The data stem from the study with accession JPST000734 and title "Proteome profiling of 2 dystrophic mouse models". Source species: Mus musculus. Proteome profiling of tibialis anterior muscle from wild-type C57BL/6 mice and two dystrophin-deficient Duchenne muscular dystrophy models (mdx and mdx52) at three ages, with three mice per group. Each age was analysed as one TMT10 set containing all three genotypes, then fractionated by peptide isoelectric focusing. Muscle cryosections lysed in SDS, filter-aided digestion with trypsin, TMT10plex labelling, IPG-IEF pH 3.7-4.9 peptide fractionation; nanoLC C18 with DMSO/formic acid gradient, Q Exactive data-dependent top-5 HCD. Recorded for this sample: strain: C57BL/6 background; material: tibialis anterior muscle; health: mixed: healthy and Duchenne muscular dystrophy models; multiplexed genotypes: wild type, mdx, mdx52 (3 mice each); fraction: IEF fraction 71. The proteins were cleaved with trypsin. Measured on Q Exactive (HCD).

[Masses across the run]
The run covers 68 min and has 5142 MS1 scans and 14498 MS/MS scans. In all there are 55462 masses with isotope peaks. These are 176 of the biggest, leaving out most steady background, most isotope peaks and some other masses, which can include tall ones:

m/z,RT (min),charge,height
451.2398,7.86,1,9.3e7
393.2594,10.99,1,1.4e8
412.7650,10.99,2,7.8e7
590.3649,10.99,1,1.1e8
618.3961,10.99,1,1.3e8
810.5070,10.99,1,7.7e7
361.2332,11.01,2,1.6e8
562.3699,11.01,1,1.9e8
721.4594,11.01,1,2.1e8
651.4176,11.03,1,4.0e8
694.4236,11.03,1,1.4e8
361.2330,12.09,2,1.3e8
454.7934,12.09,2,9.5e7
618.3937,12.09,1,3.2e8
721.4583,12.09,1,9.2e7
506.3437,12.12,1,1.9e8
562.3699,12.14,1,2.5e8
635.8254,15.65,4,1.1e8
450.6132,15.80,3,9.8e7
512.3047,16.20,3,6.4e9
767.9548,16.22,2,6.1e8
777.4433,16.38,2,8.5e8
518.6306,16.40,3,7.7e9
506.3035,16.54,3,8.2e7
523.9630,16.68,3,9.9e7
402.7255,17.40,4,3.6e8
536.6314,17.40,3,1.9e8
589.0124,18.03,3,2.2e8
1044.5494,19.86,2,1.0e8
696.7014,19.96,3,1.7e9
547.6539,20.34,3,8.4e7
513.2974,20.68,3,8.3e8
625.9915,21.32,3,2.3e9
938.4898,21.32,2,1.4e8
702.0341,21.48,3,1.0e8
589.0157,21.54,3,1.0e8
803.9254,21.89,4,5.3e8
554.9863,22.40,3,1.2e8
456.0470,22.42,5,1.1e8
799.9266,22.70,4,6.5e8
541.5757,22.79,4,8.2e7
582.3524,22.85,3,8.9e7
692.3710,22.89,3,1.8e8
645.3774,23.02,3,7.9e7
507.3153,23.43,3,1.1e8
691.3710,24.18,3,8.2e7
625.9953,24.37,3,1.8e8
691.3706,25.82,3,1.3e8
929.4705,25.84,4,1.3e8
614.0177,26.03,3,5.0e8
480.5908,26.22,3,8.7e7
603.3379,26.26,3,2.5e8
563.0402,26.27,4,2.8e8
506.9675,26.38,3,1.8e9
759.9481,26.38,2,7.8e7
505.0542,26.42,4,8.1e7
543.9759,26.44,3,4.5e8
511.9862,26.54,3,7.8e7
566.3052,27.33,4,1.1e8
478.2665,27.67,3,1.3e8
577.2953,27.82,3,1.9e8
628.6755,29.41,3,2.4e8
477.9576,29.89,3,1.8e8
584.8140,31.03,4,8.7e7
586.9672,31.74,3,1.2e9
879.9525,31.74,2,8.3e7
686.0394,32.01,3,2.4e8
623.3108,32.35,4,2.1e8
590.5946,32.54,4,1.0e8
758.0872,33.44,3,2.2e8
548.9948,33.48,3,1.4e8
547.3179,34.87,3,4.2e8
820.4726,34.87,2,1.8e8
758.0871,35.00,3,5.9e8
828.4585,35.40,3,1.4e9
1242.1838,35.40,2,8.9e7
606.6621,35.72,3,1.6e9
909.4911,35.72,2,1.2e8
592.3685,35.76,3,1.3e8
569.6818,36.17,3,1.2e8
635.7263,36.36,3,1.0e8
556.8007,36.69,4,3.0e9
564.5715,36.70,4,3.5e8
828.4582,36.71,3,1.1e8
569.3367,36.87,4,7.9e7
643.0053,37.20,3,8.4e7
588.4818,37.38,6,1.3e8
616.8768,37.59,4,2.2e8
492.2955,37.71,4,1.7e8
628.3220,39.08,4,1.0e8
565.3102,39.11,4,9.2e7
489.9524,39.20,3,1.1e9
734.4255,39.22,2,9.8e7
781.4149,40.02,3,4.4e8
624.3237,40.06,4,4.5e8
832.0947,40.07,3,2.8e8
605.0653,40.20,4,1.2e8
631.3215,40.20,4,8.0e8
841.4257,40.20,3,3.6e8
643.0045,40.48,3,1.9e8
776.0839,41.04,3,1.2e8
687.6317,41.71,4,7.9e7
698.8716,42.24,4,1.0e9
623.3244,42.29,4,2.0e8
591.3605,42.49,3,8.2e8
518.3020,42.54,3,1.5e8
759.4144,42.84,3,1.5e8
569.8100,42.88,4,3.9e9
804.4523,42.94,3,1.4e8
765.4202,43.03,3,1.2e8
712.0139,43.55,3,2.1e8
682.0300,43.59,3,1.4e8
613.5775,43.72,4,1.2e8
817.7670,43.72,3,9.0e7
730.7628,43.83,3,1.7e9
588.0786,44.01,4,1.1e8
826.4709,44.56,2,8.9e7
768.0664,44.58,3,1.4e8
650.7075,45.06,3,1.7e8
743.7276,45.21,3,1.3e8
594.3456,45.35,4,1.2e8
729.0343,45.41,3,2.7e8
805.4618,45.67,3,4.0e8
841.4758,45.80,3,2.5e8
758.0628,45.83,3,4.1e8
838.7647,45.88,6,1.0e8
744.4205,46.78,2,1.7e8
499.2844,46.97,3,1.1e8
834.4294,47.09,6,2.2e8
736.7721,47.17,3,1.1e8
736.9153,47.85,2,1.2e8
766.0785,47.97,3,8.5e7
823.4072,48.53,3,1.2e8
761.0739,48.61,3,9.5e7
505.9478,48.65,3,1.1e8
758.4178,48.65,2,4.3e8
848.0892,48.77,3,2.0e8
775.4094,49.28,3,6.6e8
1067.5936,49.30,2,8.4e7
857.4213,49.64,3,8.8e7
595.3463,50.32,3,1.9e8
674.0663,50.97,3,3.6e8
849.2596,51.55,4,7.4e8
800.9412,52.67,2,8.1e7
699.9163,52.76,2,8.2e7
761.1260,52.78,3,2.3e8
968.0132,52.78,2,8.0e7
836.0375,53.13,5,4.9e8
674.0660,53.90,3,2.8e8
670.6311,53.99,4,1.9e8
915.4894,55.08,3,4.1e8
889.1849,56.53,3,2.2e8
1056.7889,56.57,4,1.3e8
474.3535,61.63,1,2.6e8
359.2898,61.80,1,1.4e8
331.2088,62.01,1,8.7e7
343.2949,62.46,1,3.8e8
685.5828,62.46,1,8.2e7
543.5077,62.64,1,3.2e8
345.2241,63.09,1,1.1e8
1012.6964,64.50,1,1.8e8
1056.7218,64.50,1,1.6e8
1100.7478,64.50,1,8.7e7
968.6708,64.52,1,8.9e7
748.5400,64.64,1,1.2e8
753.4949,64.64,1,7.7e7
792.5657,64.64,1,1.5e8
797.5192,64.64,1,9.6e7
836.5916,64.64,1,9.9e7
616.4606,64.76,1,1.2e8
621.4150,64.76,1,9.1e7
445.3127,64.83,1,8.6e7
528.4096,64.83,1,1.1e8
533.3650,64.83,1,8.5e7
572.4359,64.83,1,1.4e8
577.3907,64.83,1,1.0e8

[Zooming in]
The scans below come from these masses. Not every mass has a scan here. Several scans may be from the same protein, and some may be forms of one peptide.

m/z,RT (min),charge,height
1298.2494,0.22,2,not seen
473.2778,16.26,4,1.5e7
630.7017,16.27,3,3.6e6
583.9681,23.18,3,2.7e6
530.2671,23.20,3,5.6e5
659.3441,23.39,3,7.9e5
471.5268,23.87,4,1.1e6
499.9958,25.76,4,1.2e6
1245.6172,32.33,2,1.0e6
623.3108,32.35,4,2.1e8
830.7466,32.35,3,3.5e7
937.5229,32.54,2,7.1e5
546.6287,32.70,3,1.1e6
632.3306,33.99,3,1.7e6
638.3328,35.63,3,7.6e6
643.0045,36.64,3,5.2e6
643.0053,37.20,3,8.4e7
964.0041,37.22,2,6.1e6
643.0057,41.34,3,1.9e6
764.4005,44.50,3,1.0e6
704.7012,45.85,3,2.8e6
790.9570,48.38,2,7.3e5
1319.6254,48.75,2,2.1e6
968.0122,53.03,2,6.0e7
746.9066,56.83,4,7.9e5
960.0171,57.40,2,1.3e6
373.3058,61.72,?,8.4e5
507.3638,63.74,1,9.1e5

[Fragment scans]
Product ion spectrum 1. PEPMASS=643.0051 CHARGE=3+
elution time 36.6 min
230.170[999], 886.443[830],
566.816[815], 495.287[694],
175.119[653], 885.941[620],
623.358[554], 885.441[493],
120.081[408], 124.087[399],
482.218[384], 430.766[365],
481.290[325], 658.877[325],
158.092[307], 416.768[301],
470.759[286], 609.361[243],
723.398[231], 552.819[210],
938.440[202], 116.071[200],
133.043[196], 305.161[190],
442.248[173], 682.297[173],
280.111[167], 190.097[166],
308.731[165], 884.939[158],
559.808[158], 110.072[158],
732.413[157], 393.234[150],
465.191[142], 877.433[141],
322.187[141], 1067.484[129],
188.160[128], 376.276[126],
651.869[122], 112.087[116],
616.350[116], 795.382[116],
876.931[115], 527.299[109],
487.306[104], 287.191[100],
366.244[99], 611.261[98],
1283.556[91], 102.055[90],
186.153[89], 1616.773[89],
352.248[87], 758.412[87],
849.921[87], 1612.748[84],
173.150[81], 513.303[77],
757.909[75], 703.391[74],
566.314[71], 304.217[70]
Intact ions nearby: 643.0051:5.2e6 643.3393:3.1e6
Match: [TMT6plex]-GK[TMT6plex]SEEE[Methyl]LAEC[Carbamidomethyl]FR
P(correct): 0.90
Ions assigned: tag ion at 230.17 | b6++ at 566.82 | b5++ at 495.29 | y1 at 175.12 | b7++ at 623.36 | F immonium at 120.08 | y3 at 482.22 | b4++ at 430.77 | b8++ at 658.88 | y1-NH3 at 158.09 | b9++ at 723.40 | y7 at 938.44 | C(cam) immonium at 133.04 | y2-NH3 at 305.16 | y5 at 682.30 | y3-NH3 at 465.19 | y2 at 322.19 | y8 at 1067.48 | R-NH3 immonium at 112.09 | y6 at 795.38 | b1 at 287.19 | b3++ at 366.24 | y4 at 611.26 | y10 at 1283.56 | E immonium at 102.06

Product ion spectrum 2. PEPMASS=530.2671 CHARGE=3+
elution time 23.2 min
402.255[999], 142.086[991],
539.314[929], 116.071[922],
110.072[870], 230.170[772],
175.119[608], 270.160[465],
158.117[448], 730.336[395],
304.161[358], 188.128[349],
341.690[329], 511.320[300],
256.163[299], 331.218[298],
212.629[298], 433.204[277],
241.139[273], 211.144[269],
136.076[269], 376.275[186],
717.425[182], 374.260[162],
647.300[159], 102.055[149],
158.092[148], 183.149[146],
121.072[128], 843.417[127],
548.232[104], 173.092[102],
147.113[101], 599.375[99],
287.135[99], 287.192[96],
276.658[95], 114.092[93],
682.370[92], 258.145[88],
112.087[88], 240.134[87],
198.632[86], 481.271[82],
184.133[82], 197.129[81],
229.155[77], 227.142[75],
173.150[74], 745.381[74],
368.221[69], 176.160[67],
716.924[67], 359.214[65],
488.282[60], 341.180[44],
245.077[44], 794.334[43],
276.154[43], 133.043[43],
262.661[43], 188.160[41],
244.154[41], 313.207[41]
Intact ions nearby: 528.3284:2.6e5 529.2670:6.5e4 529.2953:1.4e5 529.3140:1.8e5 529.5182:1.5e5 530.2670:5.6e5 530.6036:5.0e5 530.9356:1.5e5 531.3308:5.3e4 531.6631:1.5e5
Match: [TMT6plex]-TAHE[Methyl]IM[Oxidation]VDEER
P(correct): 0.90
Ions assigned: b2 at 402.26 | b3 at 539.31 | H immonium at 110.07 | tag ion at 230.17 | y1 at 175.12 | b3++ at 270.16 | y6-CH4SO at 730.34 | y2 at 304.16 | b4++ at 341.69 | a3 at 511.32 | b1 at 331.22 | y3 at 433.20 | a2 at 374.26 | y5 at 647.30 | E immonium at 102.06 | y1-NH3 at 158.09 | y7-CH4SO at 843.42 | y4 at 548.23 | y2-NH3 at 287.14 | b4 at 682.37 | R-NH3 immonium at 112.09 | int. DE at 245.08 | y6 at 794.33

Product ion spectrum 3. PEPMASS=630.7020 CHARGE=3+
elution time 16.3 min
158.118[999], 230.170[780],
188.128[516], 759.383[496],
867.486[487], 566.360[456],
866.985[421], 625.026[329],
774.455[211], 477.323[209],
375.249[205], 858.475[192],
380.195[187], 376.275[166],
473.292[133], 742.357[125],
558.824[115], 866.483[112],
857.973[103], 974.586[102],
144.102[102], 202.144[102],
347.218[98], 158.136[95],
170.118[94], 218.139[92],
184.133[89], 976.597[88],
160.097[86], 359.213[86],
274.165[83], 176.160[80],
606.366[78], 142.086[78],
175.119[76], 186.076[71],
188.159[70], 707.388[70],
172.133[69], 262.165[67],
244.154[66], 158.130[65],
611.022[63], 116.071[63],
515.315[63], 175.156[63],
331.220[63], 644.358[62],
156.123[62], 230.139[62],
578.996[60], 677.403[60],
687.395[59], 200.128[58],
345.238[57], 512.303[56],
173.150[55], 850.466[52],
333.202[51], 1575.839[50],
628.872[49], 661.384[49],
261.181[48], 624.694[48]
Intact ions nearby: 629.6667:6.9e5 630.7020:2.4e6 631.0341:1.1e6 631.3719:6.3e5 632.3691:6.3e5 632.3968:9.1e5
Match: [TMT6plex]-EREDK[TMT6plex]PAETK[TMT6plex]
P(correct): 0.99
Ions assigned: tag ion at 230.17 | b4 at 759.38 | y6++ at 566.36 | p-NH3+++ at 625.03 | y5 at 774.46 | y2 at 477.32 | b4++ at 380.20 | y1 at 376.28 | b4-NH3 at 742.36 | b5++ at 558.82 | b1 at 359.21 | y3 at 606.37 | b8++ at 707.39 | b2 at 515.32 | a1 at 331.22 | b3 at 644.36 | y4 at 677.40 | p-H2O+++ at 624.69

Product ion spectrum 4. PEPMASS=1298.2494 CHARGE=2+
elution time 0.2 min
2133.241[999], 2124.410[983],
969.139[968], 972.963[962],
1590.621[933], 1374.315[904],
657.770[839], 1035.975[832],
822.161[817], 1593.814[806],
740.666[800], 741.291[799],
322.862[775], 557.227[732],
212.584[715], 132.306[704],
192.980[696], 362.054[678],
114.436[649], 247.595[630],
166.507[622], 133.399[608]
Match: no peptide assigned

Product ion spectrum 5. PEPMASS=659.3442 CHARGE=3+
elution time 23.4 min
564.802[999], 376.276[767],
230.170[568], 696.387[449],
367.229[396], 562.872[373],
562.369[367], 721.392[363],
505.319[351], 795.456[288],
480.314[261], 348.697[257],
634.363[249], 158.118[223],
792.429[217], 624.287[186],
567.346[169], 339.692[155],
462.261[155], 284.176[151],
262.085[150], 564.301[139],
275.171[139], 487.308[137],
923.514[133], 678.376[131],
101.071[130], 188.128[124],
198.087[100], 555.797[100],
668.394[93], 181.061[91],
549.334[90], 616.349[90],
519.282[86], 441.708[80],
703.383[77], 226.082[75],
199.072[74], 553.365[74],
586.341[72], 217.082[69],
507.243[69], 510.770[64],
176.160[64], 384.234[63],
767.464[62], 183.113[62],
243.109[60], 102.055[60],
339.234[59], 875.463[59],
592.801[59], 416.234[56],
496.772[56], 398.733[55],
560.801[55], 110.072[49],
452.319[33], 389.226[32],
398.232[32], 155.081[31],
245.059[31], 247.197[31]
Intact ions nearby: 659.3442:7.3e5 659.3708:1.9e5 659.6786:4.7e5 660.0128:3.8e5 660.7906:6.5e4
Match: [TMT6plex]-HLSEVQNM[Oxidation]ASEEK[TMT6plex]
P(correct): 0.99
Ions assigned: y1 at 376.28 | tag ion at 230.17 | b4 at 696.39 | b1 at 367.23 | y4 at 721.39 | y2 at 505.32 | b5 at 795.46 | b2 at 480.31 | b4++ at 348.70 | y3 at 634.36 | y5 at 792.43 | b3 at 567.35 | b4-H2O++ at 339.69 | b6++ at 462.26 | b3++ at 284.18 | int. NM[Oxidation] at 262.09 | b3-H2O++ at 275.17 | y2-H2O at 487.31 | b6 at 923.51 | b4-H2O at 678.38 | Q immonium at 101.07 | a4 at 668.39 | b3-H2O at 549.33 | y3-H2O at 616.35 | b7++ at 519.28 | y4-H2O at 703.38 | int. SE-H2O at 199.07 | int. SE at 217.08 | b7-NH3++ at 510.77 | a5 at 767.46 | int. QN at 243.11 | E immonium at 102.06 | a1 at 339.23 | y6-CH4SO at 875.46 | b8++ at 592.80 | H immonium at 110.07 | a2 at 452.32 | b5-H2O++ at 389.23 | b5++ at 398.23

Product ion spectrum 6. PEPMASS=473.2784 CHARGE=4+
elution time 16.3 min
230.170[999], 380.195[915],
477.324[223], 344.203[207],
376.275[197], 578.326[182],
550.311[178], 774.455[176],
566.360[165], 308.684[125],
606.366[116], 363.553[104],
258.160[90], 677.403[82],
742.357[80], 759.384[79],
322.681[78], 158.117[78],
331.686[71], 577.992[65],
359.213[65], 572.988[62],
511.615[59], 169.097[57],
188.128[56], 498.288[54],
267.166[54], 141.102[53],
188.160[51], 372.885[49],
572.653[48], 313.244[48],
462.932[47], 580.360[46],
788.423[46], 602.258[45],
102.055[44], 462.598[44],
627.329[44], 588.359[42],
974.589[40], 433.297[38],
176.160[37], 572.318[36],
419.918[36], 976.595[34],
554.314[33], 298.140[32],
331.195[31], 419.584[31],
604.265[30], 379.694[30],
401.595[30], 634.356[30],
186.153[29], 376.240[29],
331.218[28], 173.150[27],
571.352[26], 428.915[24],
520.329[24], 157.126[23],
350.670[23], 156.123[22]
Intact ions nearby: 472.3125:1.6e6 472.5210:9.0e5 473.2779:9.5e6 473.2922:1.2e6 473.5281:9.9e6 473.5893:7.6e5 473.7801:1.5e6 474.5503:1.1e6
Same neutral mass as scan 3, at another charge and at about the same time. Recurring here: that scan's b4, b4++, y1, y2, y3, y4, y5 and y6++.
Match: [TMT6plex]-EREDK[TMT6plex]PAETK[TMT6plex]
P(correct): 0.99
Ions assigned: tag ion at 230.17 | b4++ at 380.20 | y2 at 477.32 | y1 at 376.28 | b5-NH3++ at 550.31 | y5 at 774.46 | y6++ at 566.36 | y3 at 606.37 | b2++ at 258.16 | y4 at 677.40 | b4-NH3 at 742.36 | b4 at 759.38 | b3++ at 322.68 | b1 at 359.21 | int. PA at 169.10 | b2-NH3 at 498.29 | int. PA-CO at 141.10 | b5+++ at 372.89 | E immonium at 102.06 | b3-NH3 at 627.33 | y3-H2O at 588.36 | int. PAE at 298.14 | b7-NH3++ at 634.36 | a1 at 331.22 | b7+++ at 428.92

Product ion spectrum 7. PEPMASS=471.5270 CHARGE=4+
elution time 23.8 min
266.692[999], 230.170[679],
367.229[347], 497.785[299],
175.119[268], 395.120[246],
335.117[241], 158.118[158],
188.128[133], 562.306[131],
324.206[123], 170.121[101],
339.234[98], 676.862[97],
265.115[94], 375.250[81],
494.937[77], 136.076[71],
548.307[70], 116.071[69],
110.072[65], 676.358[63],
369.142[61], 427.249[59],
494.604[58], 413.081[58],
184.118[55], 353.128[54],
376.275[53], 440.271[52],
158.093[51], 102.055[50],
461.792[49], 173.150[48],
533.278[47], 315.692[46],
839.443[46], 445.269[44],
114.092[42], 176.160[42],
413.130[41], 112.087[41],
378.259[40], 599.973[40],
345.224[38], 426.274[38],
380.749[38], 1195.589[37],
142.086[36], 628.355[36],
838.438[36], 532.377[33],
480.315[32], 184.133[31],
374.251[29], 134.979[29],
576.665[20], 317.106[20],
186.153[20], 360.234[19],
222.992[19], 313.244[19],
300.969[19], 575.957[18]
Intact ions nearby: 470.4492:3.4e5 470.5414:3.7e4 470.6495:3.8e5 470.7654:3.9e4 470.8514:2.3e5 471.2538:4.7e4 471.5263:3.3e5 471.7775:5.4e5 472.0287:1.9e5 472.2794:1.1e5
Match: [TMT6plex]-K[TMT6plex]YEDEIN[Deamidated]K[TMT6plex]R
P(correct): 0.99
Ions assigned: y2++ at 266.69 | tag ion at 230.17 | b4++ at 497.79 | y1 at 175.12 | b5++ at 562.31 | y3++ at 324.21 | b7++ 13C at 676.86 | Y immonium at 136.08 | b7++ at 676.36 | b3++ at 440.27 | y1-NH3 at 158.09 | E immonium at 102.06 | y3-NH3++ at 315.69 | y5++ at 445.27 | R-NH3 immonium at 112.09 | y4++ at 380.75 | y2 at 532.38

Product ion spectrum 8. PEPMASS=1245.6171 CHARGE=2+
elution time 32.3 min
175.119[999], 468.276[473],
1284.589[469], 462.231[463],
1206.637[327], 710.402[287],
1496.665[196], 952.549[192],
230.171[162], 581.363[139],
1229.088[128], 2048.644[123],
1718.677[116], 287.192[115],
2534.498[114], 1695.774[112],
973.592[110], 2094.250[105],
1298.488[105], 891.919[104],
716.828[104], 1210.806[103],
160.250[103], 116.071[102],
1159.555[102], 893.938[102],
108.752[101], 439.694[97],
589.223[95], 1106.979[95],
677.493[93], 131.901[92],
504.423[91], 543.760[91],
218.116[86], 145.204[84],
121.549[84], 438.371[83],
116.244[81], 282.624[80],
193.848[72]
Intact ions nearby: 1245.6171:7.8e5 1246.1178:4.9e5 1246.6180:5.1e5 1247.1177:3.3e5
Match: [TMT6plex]-THIEQRPDC[Carbamidomethyl]SSFVIESAER
P(correct): 0.90
Ions assigned: y1 at 175.12 | b2 at 468.28 | y11 at 1284.59 | y4 at 462.23 | b8 at 1206.64 | b4 at 710.40 | y13 at 1496.67 | tag ion at 230.17 | b3 at 581.36 | b13++ at 893.94

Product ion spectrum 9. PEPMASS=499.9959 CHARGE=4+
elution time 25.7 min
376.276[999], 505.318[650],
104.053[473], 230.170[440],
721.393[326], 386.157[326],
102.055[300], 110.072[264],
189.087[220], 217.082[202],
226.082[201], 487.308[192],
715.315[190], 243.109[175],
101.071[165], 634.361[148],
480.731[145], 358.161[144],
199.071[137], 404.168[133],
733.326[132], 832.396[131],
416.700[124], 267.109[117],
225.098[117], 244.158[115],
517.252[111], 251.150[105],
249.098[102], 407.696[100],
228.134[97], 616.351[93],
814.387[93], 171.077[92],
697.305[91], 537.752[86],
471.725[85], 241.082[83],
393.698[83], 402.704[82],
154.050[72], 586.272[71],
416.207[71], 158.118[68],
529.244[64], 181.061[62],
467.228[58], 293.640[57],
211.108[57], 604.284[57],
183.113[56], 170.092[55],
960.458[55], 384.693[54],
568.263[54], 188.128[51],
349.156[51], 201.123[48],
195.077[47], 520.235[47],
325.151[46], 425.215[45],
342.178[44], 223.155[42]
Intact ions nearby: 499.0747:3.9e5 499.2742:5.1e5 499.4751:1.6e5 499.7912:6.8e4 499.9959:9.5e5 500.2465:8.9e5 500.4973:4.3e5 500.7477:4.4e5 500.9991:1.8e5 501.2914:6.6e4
Relative to scan 5, this peptide measures about 20.94 Da heavier. Shared peaks include scan 5's y1, y2, y3 and y4.
Match: EHHLSEVQNMASEEK[TMT6plex]
P(correct): 0.99
Ions assigned: y1 at 376.28 | y2 at 505.32 | M immonium at 104.05 | tag ion at 230.17 | y4 at 721.39 | b3-H2O at 386.16 | a1 at 102.06 | H immonium at 110.07 | int. SE-CO at 189.09 | int. SE at 217.08 | y2-H2O at 487.31 | b6-H2O at 715.32 | int. QN at 243.11 | Q immonium at 101.07 | y3 at 634.36 | b8++ at 480.73 | b6-H2O++ at 358.16 | int. SE-H2O at 199.07 | b3 at 404.17 | b6 at 733.33 | b7 at 832.40 | b7++ at 416.70 | b2 at 267.11 | y2-H2O++ at 244.16 | b4 at 517.25 | int. HL at 251.15 | b2-H2O at 249.10 | b7-H2O++ at 407.70 | int. VQ at 228.13 | y3-H2O at 616.35 | b7-H2O at 814.39 | b9++ at 537.75 | b8-H2O++ at 471.73 | b5-H2O at 586.27 | b9-NH3++ at 529.24 | int. HLSE at 467.23 | b5-H2O++ at 293.64 | b5 at 604.28 | int. LS-H2O at 183.11 | b8 at 960.46 | int. LS at 201.12 | int. VQN at 342.18 | int. HL-CO at 223.16

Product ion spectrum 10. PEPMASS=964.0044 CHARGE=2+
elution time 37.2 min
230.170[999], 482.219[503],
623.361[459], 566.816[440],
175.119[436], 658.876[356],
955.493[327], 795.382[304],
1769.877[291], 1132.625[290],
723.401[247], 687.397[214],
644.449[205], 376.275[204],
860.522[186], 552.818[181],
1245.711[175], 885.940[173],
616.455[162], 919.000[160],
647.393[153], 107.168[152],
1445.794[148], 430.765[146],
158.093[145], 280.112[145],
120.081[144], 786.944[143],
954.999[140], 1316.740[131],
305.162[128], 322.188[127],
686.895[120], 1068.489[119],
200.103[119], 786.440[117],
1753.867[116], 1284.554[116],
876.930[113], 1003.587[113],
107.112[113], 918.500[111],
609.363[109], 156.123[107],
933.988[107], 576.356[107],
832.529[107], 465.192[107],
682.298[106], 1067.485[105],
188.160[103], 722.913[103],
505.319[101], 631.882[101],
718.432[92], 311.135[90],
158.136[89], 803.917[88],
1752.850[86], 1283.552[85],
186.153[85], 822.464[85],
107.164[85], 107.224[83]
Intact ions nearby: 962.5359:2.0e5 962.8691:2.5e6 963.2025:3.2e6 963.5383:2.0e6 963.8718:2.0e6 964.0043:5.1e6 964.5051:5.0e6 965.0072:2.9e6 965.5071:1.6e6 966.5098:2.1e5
Same neutral mass as scan 1, in a different charge state. A modification may sit on another residue here, which would move the fragments between the two sites. Recurring here: that scan's b9++, y1, y2, y3, y5, y6, y8 and y10.
Match: [TMT6plex]-GK[TMT6plex]SEE[Methyl]ELAEC[Carbamidomethyl]FR
P(correct): 0.85
Other contenders: [TMT6plex]-GK[TMT6plex]SEEE[Methyl]LAEC[Carbamidomethyl]FR (confidence 0.05)
These differ only in where the modification sits.
Ions assigned, taking the likeliest candidate: tag ion at 230.17 | y3 at 482.22 | b7++ at 623.36 | b6++ at 566.82 | y1 at 175.12 | b8++ at 658.88 | p-NH3++ at 955.49 | y6 at 795.38 | b6 at 1132.63 | b9++ at 723.40 | b2 at 644.45 | b4 at 860.52 | b7 at 1245.71 | a2 at 616.46 | b9 at 1445.79 | y1-NH3 at 158.09 | F immonium at 120.08 | p-H2O++ at 955.00 | b8 at 1316.74 | y2-NH3 at 305.16 | y2 at 322.19 | y8 13C at 1068.49 | y10 13C at 1284.55 | b5 at 1003.59 | a4 at 832.53 | y3-NH3 at 465.19 | y5 at 682.30 | y8 at 1067.49 | y10 at 1283.55

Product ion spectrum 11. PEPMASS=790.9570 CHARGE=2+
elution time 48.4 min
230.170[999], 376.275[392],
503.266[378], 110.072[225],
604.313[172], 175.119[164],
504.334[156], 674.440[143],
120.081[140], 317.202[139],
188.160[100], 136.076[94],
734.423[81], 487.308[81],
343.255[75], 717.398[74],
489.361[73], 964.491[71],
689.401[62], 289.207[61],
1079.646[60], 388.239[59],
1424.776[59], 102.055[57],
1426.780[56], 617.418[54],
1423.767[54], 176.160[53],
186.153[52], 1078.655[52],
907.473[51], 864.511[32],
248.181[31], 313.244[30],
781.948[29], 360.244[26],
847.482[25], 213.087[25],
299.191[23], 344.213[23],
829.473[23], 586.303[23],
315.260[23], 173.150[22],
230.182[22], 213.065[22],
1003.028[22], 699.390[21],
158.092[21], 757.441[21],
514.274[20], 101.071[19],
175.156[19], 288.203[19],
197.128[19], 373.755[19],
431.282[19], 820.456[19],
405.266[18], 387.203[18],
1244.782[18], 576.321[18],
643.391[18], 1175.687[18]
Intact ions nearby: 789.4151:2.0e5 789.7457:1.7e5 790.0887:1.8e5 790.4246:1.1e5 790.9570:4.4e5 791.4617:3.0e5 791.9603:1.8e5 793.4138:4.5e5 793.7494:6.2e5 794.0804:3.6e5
Match: [TMT6plex]-SADTLW[Trp->Kynurenin]GIQK[TMT6plex]
P(correct): 0.90
Ions assigned: tag ion at 230.17 | y1 at 376.28 | b3 at 503.27 | b4 at 604.31 | y2 at 504.33 | y4 at 674.44 | b1 at 317.20 | y2-NH3 at 487.31 | b5 at 717.40 | b7 at 964.49 | a5 at 689.40 | a1 at 289.21 | b2 at 388.24 | y3 at 617.42 | y7 at 1078.66 | b6 at 907.47 | y5 at 864.51 | p-H2O++ at 781.95 | a2 at 360.24 | y5-NH3 at 847.48 | b4-H2O at 586.30 | b5-H2O at 699.39 | Q immonium at 101.07 | a4 at 576.32

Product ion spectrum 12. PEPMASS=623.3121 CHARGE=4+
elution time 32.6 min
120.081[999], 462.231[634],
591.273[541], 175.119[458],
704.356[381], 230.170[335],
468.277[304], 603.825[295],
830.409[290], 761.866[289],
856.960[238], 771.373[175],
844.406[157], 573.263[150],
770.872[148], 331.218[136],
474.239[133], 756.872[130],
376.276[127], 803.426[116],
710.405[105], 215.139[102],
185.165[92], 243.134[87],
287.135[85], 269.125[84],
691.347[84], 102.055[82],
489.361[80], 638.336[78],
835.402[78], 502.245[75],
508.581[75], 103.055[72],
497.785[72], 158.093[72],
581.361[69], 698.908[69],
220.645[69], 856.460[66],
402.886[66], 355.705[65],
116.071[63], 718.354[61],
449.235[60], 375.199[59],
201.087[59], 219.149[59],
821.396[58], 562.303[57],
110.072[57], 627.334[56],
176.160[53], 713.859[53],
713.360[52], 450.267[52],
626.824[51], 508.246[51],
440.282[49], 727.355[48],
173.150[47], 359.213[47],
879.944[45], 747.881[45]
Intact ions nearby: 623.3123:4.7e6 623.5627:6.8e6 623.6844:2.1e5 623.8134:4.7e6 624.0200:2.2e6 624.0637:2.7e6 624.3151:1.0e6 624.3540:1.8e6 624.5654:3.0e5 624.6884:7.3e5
Same neutral mass as scan 8, in a different charge state and at about the same time. Recurring here: that scan's b2, b3, b4, y1 and y4.
Match: [TMT6plex]-THIEQRPDC[Carbamidomethyl]SSFVIESAER
P(correct): 0.99
Ions assigned: F immonium at 120.08 | y4 at 462.23 | y5 at 591.27 | y1 at 175.12 | y6 at 704.36 | tag ion at 230.17 | b2 at 468.28 | b8++ at 603.83 | b11-H2O++ at 761.87 | b11++ 13C at 771.37 | b12++ at 844.41 | y5-H2O at 573.26 | b11++ at 770.87 | b1 at 331.22 | y7 at 803.43 | b4 at 710.41 | int. IE-CO at 215.14 | int. IE at 243.13 | y2-NH3 at 287.14 | E immonium at 102.06 | b12-H2O++ at 835.40 | b6++ at 497.79 | y1-NH3 at 158.09 | b3 at 581.36 | b8+++ at 402.89 | b4++ at 355.71 | b10-H2O++ at 718.35 | y3 at 375.20 | int. AE at 201.09 | H immonium at 110.07 | b2-H2O at 450.27 | a2 at 440.28 | b10++ at 727.36

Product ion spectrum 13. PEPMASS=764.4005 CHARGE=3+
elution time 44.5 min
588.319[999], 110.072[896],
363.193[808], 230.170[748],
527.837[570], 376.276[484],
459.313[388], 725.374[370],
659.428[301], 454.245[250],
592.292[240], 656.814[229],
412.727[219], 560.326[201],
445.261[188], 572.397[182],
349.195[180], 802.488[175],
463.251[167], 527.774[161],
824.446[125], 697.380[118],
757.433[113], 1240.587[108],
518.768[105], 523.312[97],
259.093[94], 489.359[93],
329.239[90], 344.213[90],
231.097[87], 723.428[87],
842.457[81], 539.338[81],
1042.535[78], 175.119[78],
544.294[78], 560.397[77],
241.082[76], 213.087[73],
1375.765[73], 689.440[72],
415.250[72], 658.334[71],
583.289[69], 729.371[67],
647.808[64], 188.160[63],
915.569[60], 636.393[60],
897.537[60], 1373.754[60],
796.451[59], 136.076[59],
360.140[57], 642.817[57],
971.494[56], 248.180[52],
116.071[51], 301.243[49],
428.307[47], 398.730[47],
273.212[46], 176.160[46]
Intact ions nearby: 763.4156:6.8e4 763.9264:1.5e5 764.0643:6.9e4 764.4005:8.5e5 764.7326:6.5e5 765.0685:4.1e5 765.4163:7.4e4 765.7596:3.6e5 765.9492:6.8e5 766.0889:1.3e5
Match: [TMT6plex]-ASGE[Methyl]HVTEEEIE[Methyl]SLM[Oxidation]K[TMT6plex]
P(correct): 0.85
Ions assigned: b4 at 588.32 | H immonium at 110.07 | b5++ at 363.19 | tag ion at 230.17 | y1 at 376.28 | y2-CH4SO at 459.31 | b5 at 725.37 | y4-CH4SO at 659.43 | b7-H2O++ at 454.25 | b9++ at 592.29 | b10++ at 656.81 | b6++ at 412.73 | a4 at 560.33 | b3 at 445.26 | y3-CH4SO at 572.40 | y5-CH4SO at 802.49 | b7++ at 463.25 | b8++ at 527.77 | b6 at 824.45 | a5 at 697.38 | b8-H2O++ at 518.77 | y2 at 523.31 | int. EE at 259.09 | int. TE at 231.10 | y4 at 723.43 | int. EE-H2O at 241.08 | int. TE-H2O at 213.09 | b9-H2O++ at 583.29 | b10-H2O++ at 647.81 | y6-CH4SO at 915.57 | y3 at 636.39 | a6 at 796.45 | int. TEE at 360.14 | a1 at 273.21

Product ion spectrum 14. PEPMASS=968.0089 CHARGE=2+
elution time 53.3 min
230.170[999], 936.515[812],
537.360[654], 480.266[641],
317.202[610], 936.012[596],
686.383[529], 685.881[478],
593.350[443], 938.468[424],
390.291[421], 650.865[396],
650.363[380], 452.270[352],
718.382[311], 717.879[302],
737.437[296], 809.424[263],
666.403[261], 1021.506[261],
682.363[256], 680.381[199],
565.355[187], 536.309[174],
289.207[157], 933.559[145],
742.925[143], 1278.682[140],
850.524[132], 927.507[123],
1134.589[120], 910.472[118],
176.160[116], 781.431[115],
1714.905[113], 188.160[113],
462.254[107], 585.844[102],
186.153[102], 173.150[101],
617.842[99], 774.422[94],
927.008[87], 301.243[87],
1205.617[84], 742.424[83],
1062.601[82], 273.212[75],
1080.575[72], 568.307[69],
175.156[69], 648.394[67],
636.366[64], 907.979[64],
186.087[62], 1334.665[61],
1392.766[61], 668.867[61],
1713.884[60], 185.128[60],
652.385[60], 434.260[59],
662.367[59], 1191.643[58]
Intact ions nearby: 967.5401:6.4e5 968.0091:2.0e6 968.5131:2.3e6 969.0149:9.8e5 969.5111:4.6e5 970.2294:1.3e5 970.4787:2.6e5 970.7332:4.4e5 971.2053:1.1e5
Match: no confident match

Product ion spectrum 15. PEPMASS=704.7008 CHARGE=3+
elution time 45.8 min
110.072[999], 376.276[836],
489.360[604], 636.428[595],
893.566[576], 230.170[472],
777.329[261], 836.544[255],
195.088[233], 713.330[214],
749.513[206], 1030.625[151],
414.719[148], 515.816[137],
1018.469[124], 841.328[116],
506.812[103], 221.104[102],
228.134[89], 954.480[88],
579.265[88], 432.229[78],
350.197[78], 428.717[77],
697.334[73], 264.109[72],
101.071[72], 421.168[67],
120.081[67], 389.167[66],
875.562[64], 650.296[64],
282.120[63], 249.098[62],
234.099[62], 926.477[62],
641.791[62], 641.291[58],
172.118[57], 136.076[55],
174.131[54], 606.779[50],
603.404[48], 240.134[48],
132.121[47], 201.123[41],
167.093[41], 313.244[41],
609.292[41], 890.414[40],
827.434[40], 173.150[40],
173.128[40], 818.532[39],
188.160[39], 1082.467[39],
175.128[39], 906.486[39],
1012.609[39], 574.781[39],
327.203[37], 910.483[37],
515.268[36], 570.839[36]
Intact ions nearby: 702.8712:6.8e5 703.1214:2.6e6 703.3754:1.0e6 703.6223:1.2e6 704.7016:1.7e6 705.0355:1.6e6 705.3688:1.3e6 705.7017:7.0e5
Match: [TMT6plex]-GEM[Dioxidation]M[Oxidation]DLQHGSLFLK[TMT6plex]
P(correct): 0.90
Ions assigned: H immonium at 110.07 | y1 at 376.28 | y2 at 489.36 | y3 at 636.43 | y6 at 893.57 | tag ion at 230.17 | b5-CH4SO at 777.33 | y5 at 836.54 | int. HG at 195.09 | y4 at 749.51 | y7 at 1030.63 | y7++ at 515.82 | b7-CH4SO at 1018.47 | b5 at 841.33 | y7-H2O++ at 506.81 | b3 at 579.27 | int. HGS-H2O at 264.11 | Q immonium at 101.07 | F immonium at 120.08 | y6-H2O at 875.56 | int. HGS at 282.12 | int. SL at 201.12 | int. HG-CO at 167.09 | b6-CH4SO at 890.41 | int. SL-CO at 173.13 | y5-H2O at 818.53 | b7 at 1082.47 | y7-H2O at 1012.61 | y8-H2O++ at 570.84

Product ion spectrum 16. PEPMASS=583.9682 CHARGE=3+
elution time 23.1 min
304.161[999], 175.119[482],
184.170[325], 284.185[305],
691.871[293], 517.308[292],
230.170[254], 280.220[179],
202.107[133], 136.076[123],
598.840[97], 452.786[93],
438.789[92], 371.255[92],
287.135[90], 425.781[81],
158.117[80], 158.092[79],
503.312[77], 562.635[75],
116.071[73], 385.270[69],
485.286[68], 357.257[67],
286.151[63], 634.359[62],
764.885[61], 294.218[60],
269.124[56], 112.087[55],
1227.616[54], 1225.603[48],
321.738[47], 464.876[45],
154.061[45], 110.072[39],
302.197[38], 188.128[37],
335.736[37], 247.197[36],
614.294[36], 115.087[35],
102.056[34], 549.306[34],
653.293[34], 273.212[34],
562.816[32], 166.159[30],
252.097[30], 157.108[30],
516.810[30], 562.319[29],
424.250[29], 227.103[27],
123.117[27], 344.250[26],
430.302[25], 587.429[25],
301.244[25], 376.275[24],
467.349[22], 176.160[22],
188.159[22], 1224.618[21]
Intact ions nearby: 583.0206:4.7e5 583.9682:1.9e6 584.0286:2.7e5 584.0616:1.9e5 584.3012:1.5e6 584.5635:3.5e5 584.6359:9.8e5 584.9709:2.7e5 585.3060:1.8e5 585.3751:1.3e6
Match: [TMT6plex]-K[TMT6plex]M[Oxidation]AYEYADER
P(correct): 0.90
Ions assigned: y2 at 304.16 | y1 at 175.12 | tag ion at 230.17 | Y immonium at 136.08 | y2-NH3 at 287.14 | y1-NH3 at 158.09 | p-CH4SO+++ at 562.64 | y2-H2O at 286.15 | b1++ at 294.22 | R-NH3 immonium at 112.09 | E immonium at 102.06 | b5++ at 549.31 | y5 at 653.29 | y1-H2O at 157.11 | b1 at 587.43

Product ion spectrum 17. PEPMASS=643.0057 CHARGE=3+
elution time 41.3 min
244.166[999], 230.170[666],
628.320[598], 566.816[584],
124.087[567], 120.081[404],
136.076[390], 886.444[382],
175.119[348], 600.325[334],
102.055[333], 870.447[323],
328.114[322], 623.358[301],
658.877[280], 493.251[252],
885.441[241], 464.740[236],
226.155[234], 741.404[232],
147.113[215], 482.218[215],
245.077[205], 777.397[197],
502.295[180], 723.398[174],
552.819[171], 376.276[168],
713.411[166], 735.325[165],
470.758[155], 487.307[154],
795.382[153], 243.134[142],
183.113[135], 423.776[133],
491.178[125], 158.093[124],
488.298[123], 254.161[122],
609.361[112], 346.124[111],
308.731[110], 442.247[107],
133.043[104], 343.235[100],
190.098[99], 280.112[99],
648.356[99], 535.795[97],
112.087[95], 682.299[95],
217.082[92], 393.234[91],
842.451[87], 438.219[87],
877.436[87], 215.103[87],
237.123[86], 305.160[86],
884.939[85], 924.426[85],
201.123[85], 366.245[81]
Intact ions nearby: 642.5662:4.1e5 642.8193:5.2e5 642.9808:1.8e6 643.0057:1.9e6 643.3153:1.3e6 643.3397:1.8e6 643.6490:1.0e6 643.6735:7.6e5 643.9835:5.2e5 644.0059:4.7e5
Match: [TMT6plex]-GK[TMT6plex]SE[Methyl]EELAEC[Carbamidomethyl]FR
P(correct): 0.45
Other contenders: [TMT6plex]-GK[TMT6plex]SEE[Methyl]ELAEC[Carbamidomethyl]FR (confidence 0.45)
These differ only in where the modification sits.
Ions assigned, taking the likeliest candidate: tag ion at 230.17 | b6++ at 566.82 | F immonium at 120.08 | y1 at 175.12 | E immonium at 102.06 | b7++ at 623.36 | b8++ at 658.88 | y3 at 482.22 | b5++ at 502.30 | b9++ at 723.40 | y6 at 795.38 | y1-NH3 at 158.09 | C(cam) immonium at 133.04 | R-NH3 immonium at 112.09 | y5 at 682.30 | y2-NH3 at 305.16 | y7 at 924.43 | b3++ at 366.25

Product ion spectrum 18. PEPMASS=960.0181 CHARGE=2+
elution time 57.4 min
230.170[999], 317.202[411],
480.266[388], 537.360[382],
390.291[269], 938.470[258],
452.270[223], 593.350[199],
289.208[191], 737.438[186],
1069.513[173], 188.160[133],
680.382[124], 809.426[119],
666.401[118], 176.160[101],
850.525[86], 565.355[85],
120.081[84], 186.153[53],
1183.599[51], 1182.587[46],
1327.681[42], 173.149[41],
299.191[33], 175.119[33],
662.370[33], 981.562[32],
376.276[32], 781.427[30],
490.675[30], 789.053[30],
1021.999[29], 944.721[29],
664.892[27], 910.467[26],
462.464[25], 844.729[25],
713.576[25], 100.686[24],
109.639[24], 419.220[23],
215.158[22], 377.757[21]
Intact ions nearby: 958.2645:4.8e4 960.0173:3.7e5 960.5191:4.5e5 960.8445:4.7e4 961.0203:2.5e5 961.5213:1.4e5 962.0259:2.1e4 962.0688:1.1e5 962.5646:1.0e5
Match: unidentified

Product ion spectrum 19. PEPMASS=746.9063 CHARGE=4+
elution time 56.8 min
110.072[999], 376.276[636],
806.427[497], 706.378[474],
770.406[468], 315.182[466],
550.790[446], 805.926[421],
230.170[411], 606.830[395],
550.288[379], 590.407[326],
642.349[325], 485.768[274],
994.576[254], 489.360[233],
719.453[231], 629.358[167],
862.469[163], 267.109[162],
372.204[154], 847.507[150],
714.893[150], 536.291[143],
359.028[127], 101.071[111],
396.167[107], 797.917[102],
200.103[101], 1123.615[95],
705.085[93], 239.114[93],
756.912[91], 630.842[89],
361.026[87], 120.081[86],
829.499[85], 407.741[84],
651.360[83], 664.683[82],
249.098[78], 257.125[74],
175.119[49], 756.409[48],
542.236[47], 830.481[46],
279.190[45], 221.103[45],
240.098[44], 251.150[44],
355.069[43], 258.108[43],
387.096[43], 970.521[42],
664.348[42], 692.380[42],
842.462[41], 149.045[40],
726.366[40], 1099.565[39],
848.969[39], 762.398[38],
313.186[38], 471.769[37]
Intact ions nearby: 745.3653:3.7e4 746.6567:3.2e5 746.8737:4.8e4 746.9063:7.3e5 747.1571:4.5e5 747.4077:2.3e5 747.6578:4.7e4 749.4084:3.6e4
Match: [TMT6plex]-RQDNVQELAQQAIHEFQETLK[TMT6plex] picked at isotope +1
P(correct): 0.99
Ions assigned: H immonium at 110.07 | y1 at 376.28 | b12++ 13C at 806.43 | b10++ at 706.38 | b11++ at 770.41 | b3++ at 315.18 | b7++ 13C at 550.79 | b12++ at 805.93 | tag ion at 230.17 | b8++ at 606.83 | b7++ at 550.29 | y3 at 590.41 | b9++ at 642.35 | b6++ at 485.77 | y6 at 994.58 | y2 at 489.36 | y4 at 719.45 | b3 at 629.36 | b13++ at 862.47 | int. HE at 267.11 | b4++ at 372.20 | y5 at 847.51 | Q immonium at 101.07 | int. AQ at 200.10 | y7 at 1123.62 | int. HE-CO at 239.11 | y8++ at 630.84 | F immonium at 120.08 | y5-H2O at 829.50 | int. HE-H2O at 249.10 | int. QQ at 257.13 | int. HEFQ at 542.24 | y5-NH3 at 830.48 | int. QE-H2O at 240.10 | int. IH at 251.15 | int. QE at 258.11 | b6 at 970.52 | b5 at 842.46 | b4-NH3 at 726.37 | b7 at 1099.57 | int. LAQ at 313.19

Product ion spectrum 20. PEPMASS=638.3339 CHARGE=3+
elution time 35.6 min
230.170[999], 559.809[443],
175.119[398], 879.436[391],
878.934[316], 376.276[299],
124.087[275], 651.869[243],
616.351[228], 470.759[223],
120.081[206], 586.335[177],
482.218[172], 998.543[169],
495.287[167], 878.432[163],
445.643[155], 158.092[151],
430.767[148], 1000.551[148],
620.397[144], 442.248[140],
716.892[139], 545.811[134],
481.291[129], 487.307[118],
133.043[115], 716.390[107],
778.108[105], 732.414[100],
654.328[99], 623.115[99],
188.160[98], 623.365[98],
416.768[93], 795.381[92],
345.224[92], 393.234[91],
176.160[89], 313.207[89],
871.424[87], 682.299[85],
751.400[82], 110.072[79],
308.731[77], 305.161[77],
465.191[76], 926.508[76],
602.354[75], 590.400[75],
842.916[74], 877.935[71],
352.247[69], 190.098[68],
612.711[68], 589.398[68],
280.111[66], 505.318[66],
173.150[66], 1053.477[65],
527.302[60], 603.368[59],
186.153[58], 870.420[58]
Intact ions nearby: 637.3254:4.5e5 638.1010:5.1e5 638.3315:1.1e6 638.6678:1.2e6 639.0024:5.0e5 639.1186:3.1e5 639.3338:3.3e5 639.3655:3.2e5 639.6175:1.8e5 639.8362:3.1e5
Against scan 1, the neutral mass is about 14.01 Da lighter. Shared peaks include that scan's b4++, b5++, y1, y3, y5 and y6. Shifted by that mass, divided by the ion's charge: that scan's b6++ to 559.81, b7++ to 616.35, b8++ to 651.87, b9++ to 716.39, y8 to 1053.48.
Match: [TMT6plex]-GK[TMT6plex]SEEELAEC[Carbamidomethyl]FR
P(correct): 0.99
Ions assigned: tag ion at 230.17 | b6++ at 559.81 | y1 at 175.12 | b8++ at 651.87 | b7++ at 616.35 | F immonium at 120.08 | y3 at 482.22 | b5++ at 495.29 | y1-NH3 at 158.09 | b4++ at 430.77 | b9++ 13C at 716.89 | C(cam) immonium at 133.04 | b9++ at 716.39 | y6 at 795.38 | y5 at 682.30 | y2-NH3 at 305.16 | y3-NH3 at 465.19 | y8 at 1053.48

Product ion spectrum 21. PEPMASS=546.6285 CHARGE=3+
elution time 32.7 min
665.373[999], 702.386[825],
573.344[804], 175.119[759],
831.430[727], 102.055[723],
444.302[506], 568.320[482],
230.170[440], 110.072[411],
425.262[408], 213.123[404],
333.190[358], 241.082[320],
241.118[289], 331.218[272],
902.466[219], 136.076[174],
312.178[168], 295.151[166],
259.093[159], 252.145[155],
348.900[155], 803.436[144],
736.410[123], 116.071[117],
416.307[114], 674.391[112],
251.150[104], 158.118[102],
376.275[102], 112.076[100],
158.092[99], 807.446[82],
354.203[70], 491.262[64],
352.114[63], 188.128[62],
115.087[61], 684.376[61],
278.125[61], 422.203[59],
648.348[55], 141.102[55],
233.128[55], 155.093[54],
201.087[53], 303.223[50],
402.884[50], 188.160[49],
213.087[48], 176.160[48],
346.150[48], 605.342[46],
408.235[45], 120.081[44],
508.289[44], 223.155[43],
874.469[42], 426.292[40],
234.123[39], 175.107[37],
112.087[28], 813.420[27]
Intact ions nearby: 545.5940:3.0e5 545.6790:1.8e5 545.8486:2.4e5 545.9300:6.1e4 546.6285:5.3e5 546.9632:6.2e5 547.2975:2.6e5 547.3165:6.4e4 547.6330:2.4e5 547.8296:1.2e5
Match: [TMT6plex]-TIEEEAAPE[Methyl]IHR
P(correct): 0.90
Ions assigned: y5 at 665.37 | b4 at 702.39 | b3 at 573.34 | y1 at 175.12 | b5 at 831.43 | E immonium at 102.06 | b2 at 444.30 | y4 at 568.32 | tag ion at 230.17 | H immonium at 110.07 | y3 at 425.26 | int. PE[Methyl]-CO at 213.12 | y5++ at 333.19 | int. EE-H2O at 241.08 | int. PE[Methyl] at 241.12 | b1 at 331.22 | b6 at 902.47 | y2 at 312.18 | y2-NH3 at 295.15 | int. EE at 259.09 | a5 at 803.44 | y6 at 736.41 | a2 at 416.31 | a4 at 674.39 | int. IH at 251.15 | y1-NH3 at 158.09 | y7 at 807.45 | int. PE[Methyl]I at 354.20 | int. PE[Methyl]IH at 491.26 | b4-H2O at 684.38 | y5-NH3 at 648.35 | int. EA at 201.09 | a1 at 303.22 | y3-NH3 at 408.24 | int. IH-CO at 223.16 | a6 at 874.47 | b2-H2O at 426.29 | R-NH3 immonium at 112.09 | b5-H2O at 813.42

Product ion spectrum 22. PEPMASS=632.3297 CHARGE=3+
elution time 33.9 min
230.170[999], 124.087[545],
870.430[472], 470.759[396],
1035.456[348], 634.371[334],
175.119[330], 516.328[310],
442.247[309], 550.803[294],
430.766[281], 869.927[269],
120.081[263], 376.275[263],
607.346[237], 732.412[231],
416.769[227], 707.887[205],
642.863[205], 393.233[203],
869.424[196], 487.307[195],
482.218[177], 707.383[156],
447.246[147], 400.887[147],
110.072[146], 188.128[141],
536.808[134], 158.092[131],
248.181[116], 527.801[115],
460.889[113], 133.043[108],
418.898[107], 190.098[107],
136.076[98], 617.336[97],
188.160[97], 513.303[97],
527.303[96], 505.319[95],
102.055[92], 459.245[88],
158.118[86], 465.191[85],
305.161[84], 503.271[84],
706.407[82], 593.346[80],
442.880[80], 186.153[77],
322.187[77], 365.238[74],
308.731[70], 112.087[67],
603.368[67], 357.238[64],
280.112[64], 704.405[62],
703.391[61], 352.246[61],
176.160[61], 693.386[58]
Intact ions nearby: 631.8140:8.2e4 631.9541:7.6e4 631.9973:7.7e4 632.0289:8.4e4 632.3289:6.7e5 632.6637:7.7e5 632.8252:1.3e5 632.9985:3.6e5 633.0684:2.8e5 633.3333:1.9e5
Match: [TMT6plex]-GK[TMT6plex]SEE[Dehydrated]ELAEC[Carbamidomethyl]FR
P(correct): 0.45
Other contenders: [TMT6plex]-GK[TMT6plex]SEEE[Dehydrated]LAEC[Carbamidomethyl]FR (confidence 0.40); [TMT6plex]-GK[TMT6plex]S[Dehydrated]EEELAEC[Carbamidomethyl]FR (confidence 0.05)
These differ only in where the modification sits.
Ions assigned, taking the likeliest candidate: tag ion at 230.17 | y8 at 1035.46 | y1 at 175.12 | b6++ at 550.80 | b4++ at 430.77 | F immonium at 120.08 | b7++ at 607.35 | b9++ 13C at 707.89 | b8++ at 642.86 | y3 at 482.22 | b9++ at 707.38 | y1-NH3 at 158.09 | C(cam) immonium at 133.04 | E immonium at 102.06 | y3-NH3 at 465.19 | y2-NH3 at 305.16 | y2 at 322.19 | R-NH3 immonium at 112.09 | b3-H2O++ at 357.24

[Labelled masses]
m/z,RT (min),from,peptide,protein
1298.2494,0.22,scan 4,no label,-
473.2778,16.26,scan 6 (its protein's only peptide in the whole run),[TMT6plex]-EREDK[TMT6plex]PAETK[TMT6plex],Lima1 (rests on one peptide)
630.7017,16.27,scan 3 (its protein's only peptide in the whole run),[TMT6plex]-EREDK[TMT6plex]PAETK[TMT6plex],Lima1 (rests on one peptide)
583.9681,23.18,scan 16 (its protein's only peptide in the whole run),[TMT6plex]-K[TMT6plex]M[Oxidation]AYEYADER,Mrps14 (rests on one peptide)
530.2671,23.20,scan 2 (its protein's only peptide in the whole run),[TMT6plex]-TAHE[Methyl]IM[Oxidation]VDEER,Mrpl1 (rests on one peptide)
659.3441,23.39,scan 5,[TMT6plex]-HLSEVQNM[Oxidation]ASEEK[TMT6plex],Idh3b
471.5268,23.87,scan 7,[TMT6plex]-K[TMT6plex]YEDEIN[Deamidated]K[TMT6plex]R,"KRT1 of Homo sapiens (or a close relative), a contaminant"
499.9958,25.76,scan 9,EHHLSEVQNMASEEK[TMT6plex],Idh3b
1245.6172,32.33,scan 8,[TMT6plex]-THIEQRPDC[Carbamidomethyl]SSFVIESAER,Mybpc2
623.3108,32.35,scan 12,[TMT6plex]-THIEQRPDC[Carbamidomethyl]SSFVIESAER,Mybpc2
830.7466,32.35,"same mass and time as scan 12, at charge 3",[TMT6plex]-THIEQRPDC[Carbamidomethyl]SSFVIESAER,Mybpc2
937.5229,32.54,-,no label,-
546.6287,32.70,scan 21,[TMT6plex]-TIEEEAAPE[Methyl]IHR,Cacna1s
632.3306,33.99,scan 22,[TMT6plex]-GK[TMT6plex]SEE[Dehydrated]ELAEC[Carbamidomethyl]FR (site uncertain),Tnnc2
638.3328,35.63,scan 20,[TMT6plex]-GK[TMT6plex]SEEELAEC[Carbamidomethyl]FR,Tnnc2
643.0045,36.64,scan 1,[TMT6plex]-GK[TMT6plex]SEEE[Methyl]LAEC[Carbamidomethyl]FR,Tnnc2
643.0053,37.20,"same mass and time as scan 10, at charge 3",[TMT6plex]-GK[TMT6plex]SEE[Methyl]ELAEC[Carbamidomethyl]FR (site uncertain),Tnnc2
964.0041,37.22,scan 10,[TMT6plex]-GK[TMT6plex]SEE[Methyl]ELAEC[Carbamidomethyl]FR (site uncertain),Tnnc2
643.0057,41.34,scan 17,[TMT6plex]-GK[TMT6plex]SE[Methyl]EELAEC[Carbamidomethyl]FR (site uncertain),Tnnc2
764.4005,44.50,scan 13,[TMT6plex]-ASGE[Methyl]HVTEEEIE[Methyl]SLM[Oxidation]K[TMT6plex],Tnnc2
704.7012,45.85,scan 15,[TMT6plex]-GEM[Dioxidation]M[Oxidation]DLQHGSLFLK[TMT6plex],Ldha
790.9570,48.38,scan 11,[TMT6plex]-SADTLW[Trp->Kynurenin]GIQK[TMT6plex],Ldha
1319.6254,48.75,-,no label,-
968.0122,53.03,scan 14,no label,-
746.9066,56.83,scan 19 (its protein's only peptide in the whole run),[TMT6plex]-RQDNVQELAQQAIHEFQETLK[TMT6plex] picked at isotope +1,Ifit1 (rests on one peptide)
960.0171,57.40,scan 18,no label,-
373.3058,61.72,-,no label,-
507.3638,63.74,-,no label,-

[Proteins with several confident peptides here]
- Scans 1, 10, 13, 17, 20 and 22: 2 peptides of Troponin C, skeletal muscle (Tnnc2, P20801). These scans cover residues 90-101 and 122-137 of its 160 residues.
- Scans 5 and 9: 2 peptides of Isocitrate dehydrogenase [NAD] subunit, mitochondrial (Idh3b, A0A668KL51). These scans cover residues 81-95 of its 380 residues.
- Scans 11 and 15: 2 peptides of L-lactate dehydrogenase A chain (Ldha, P06151). These scans cover residues 60-73 and 319-328 of its 332 residues.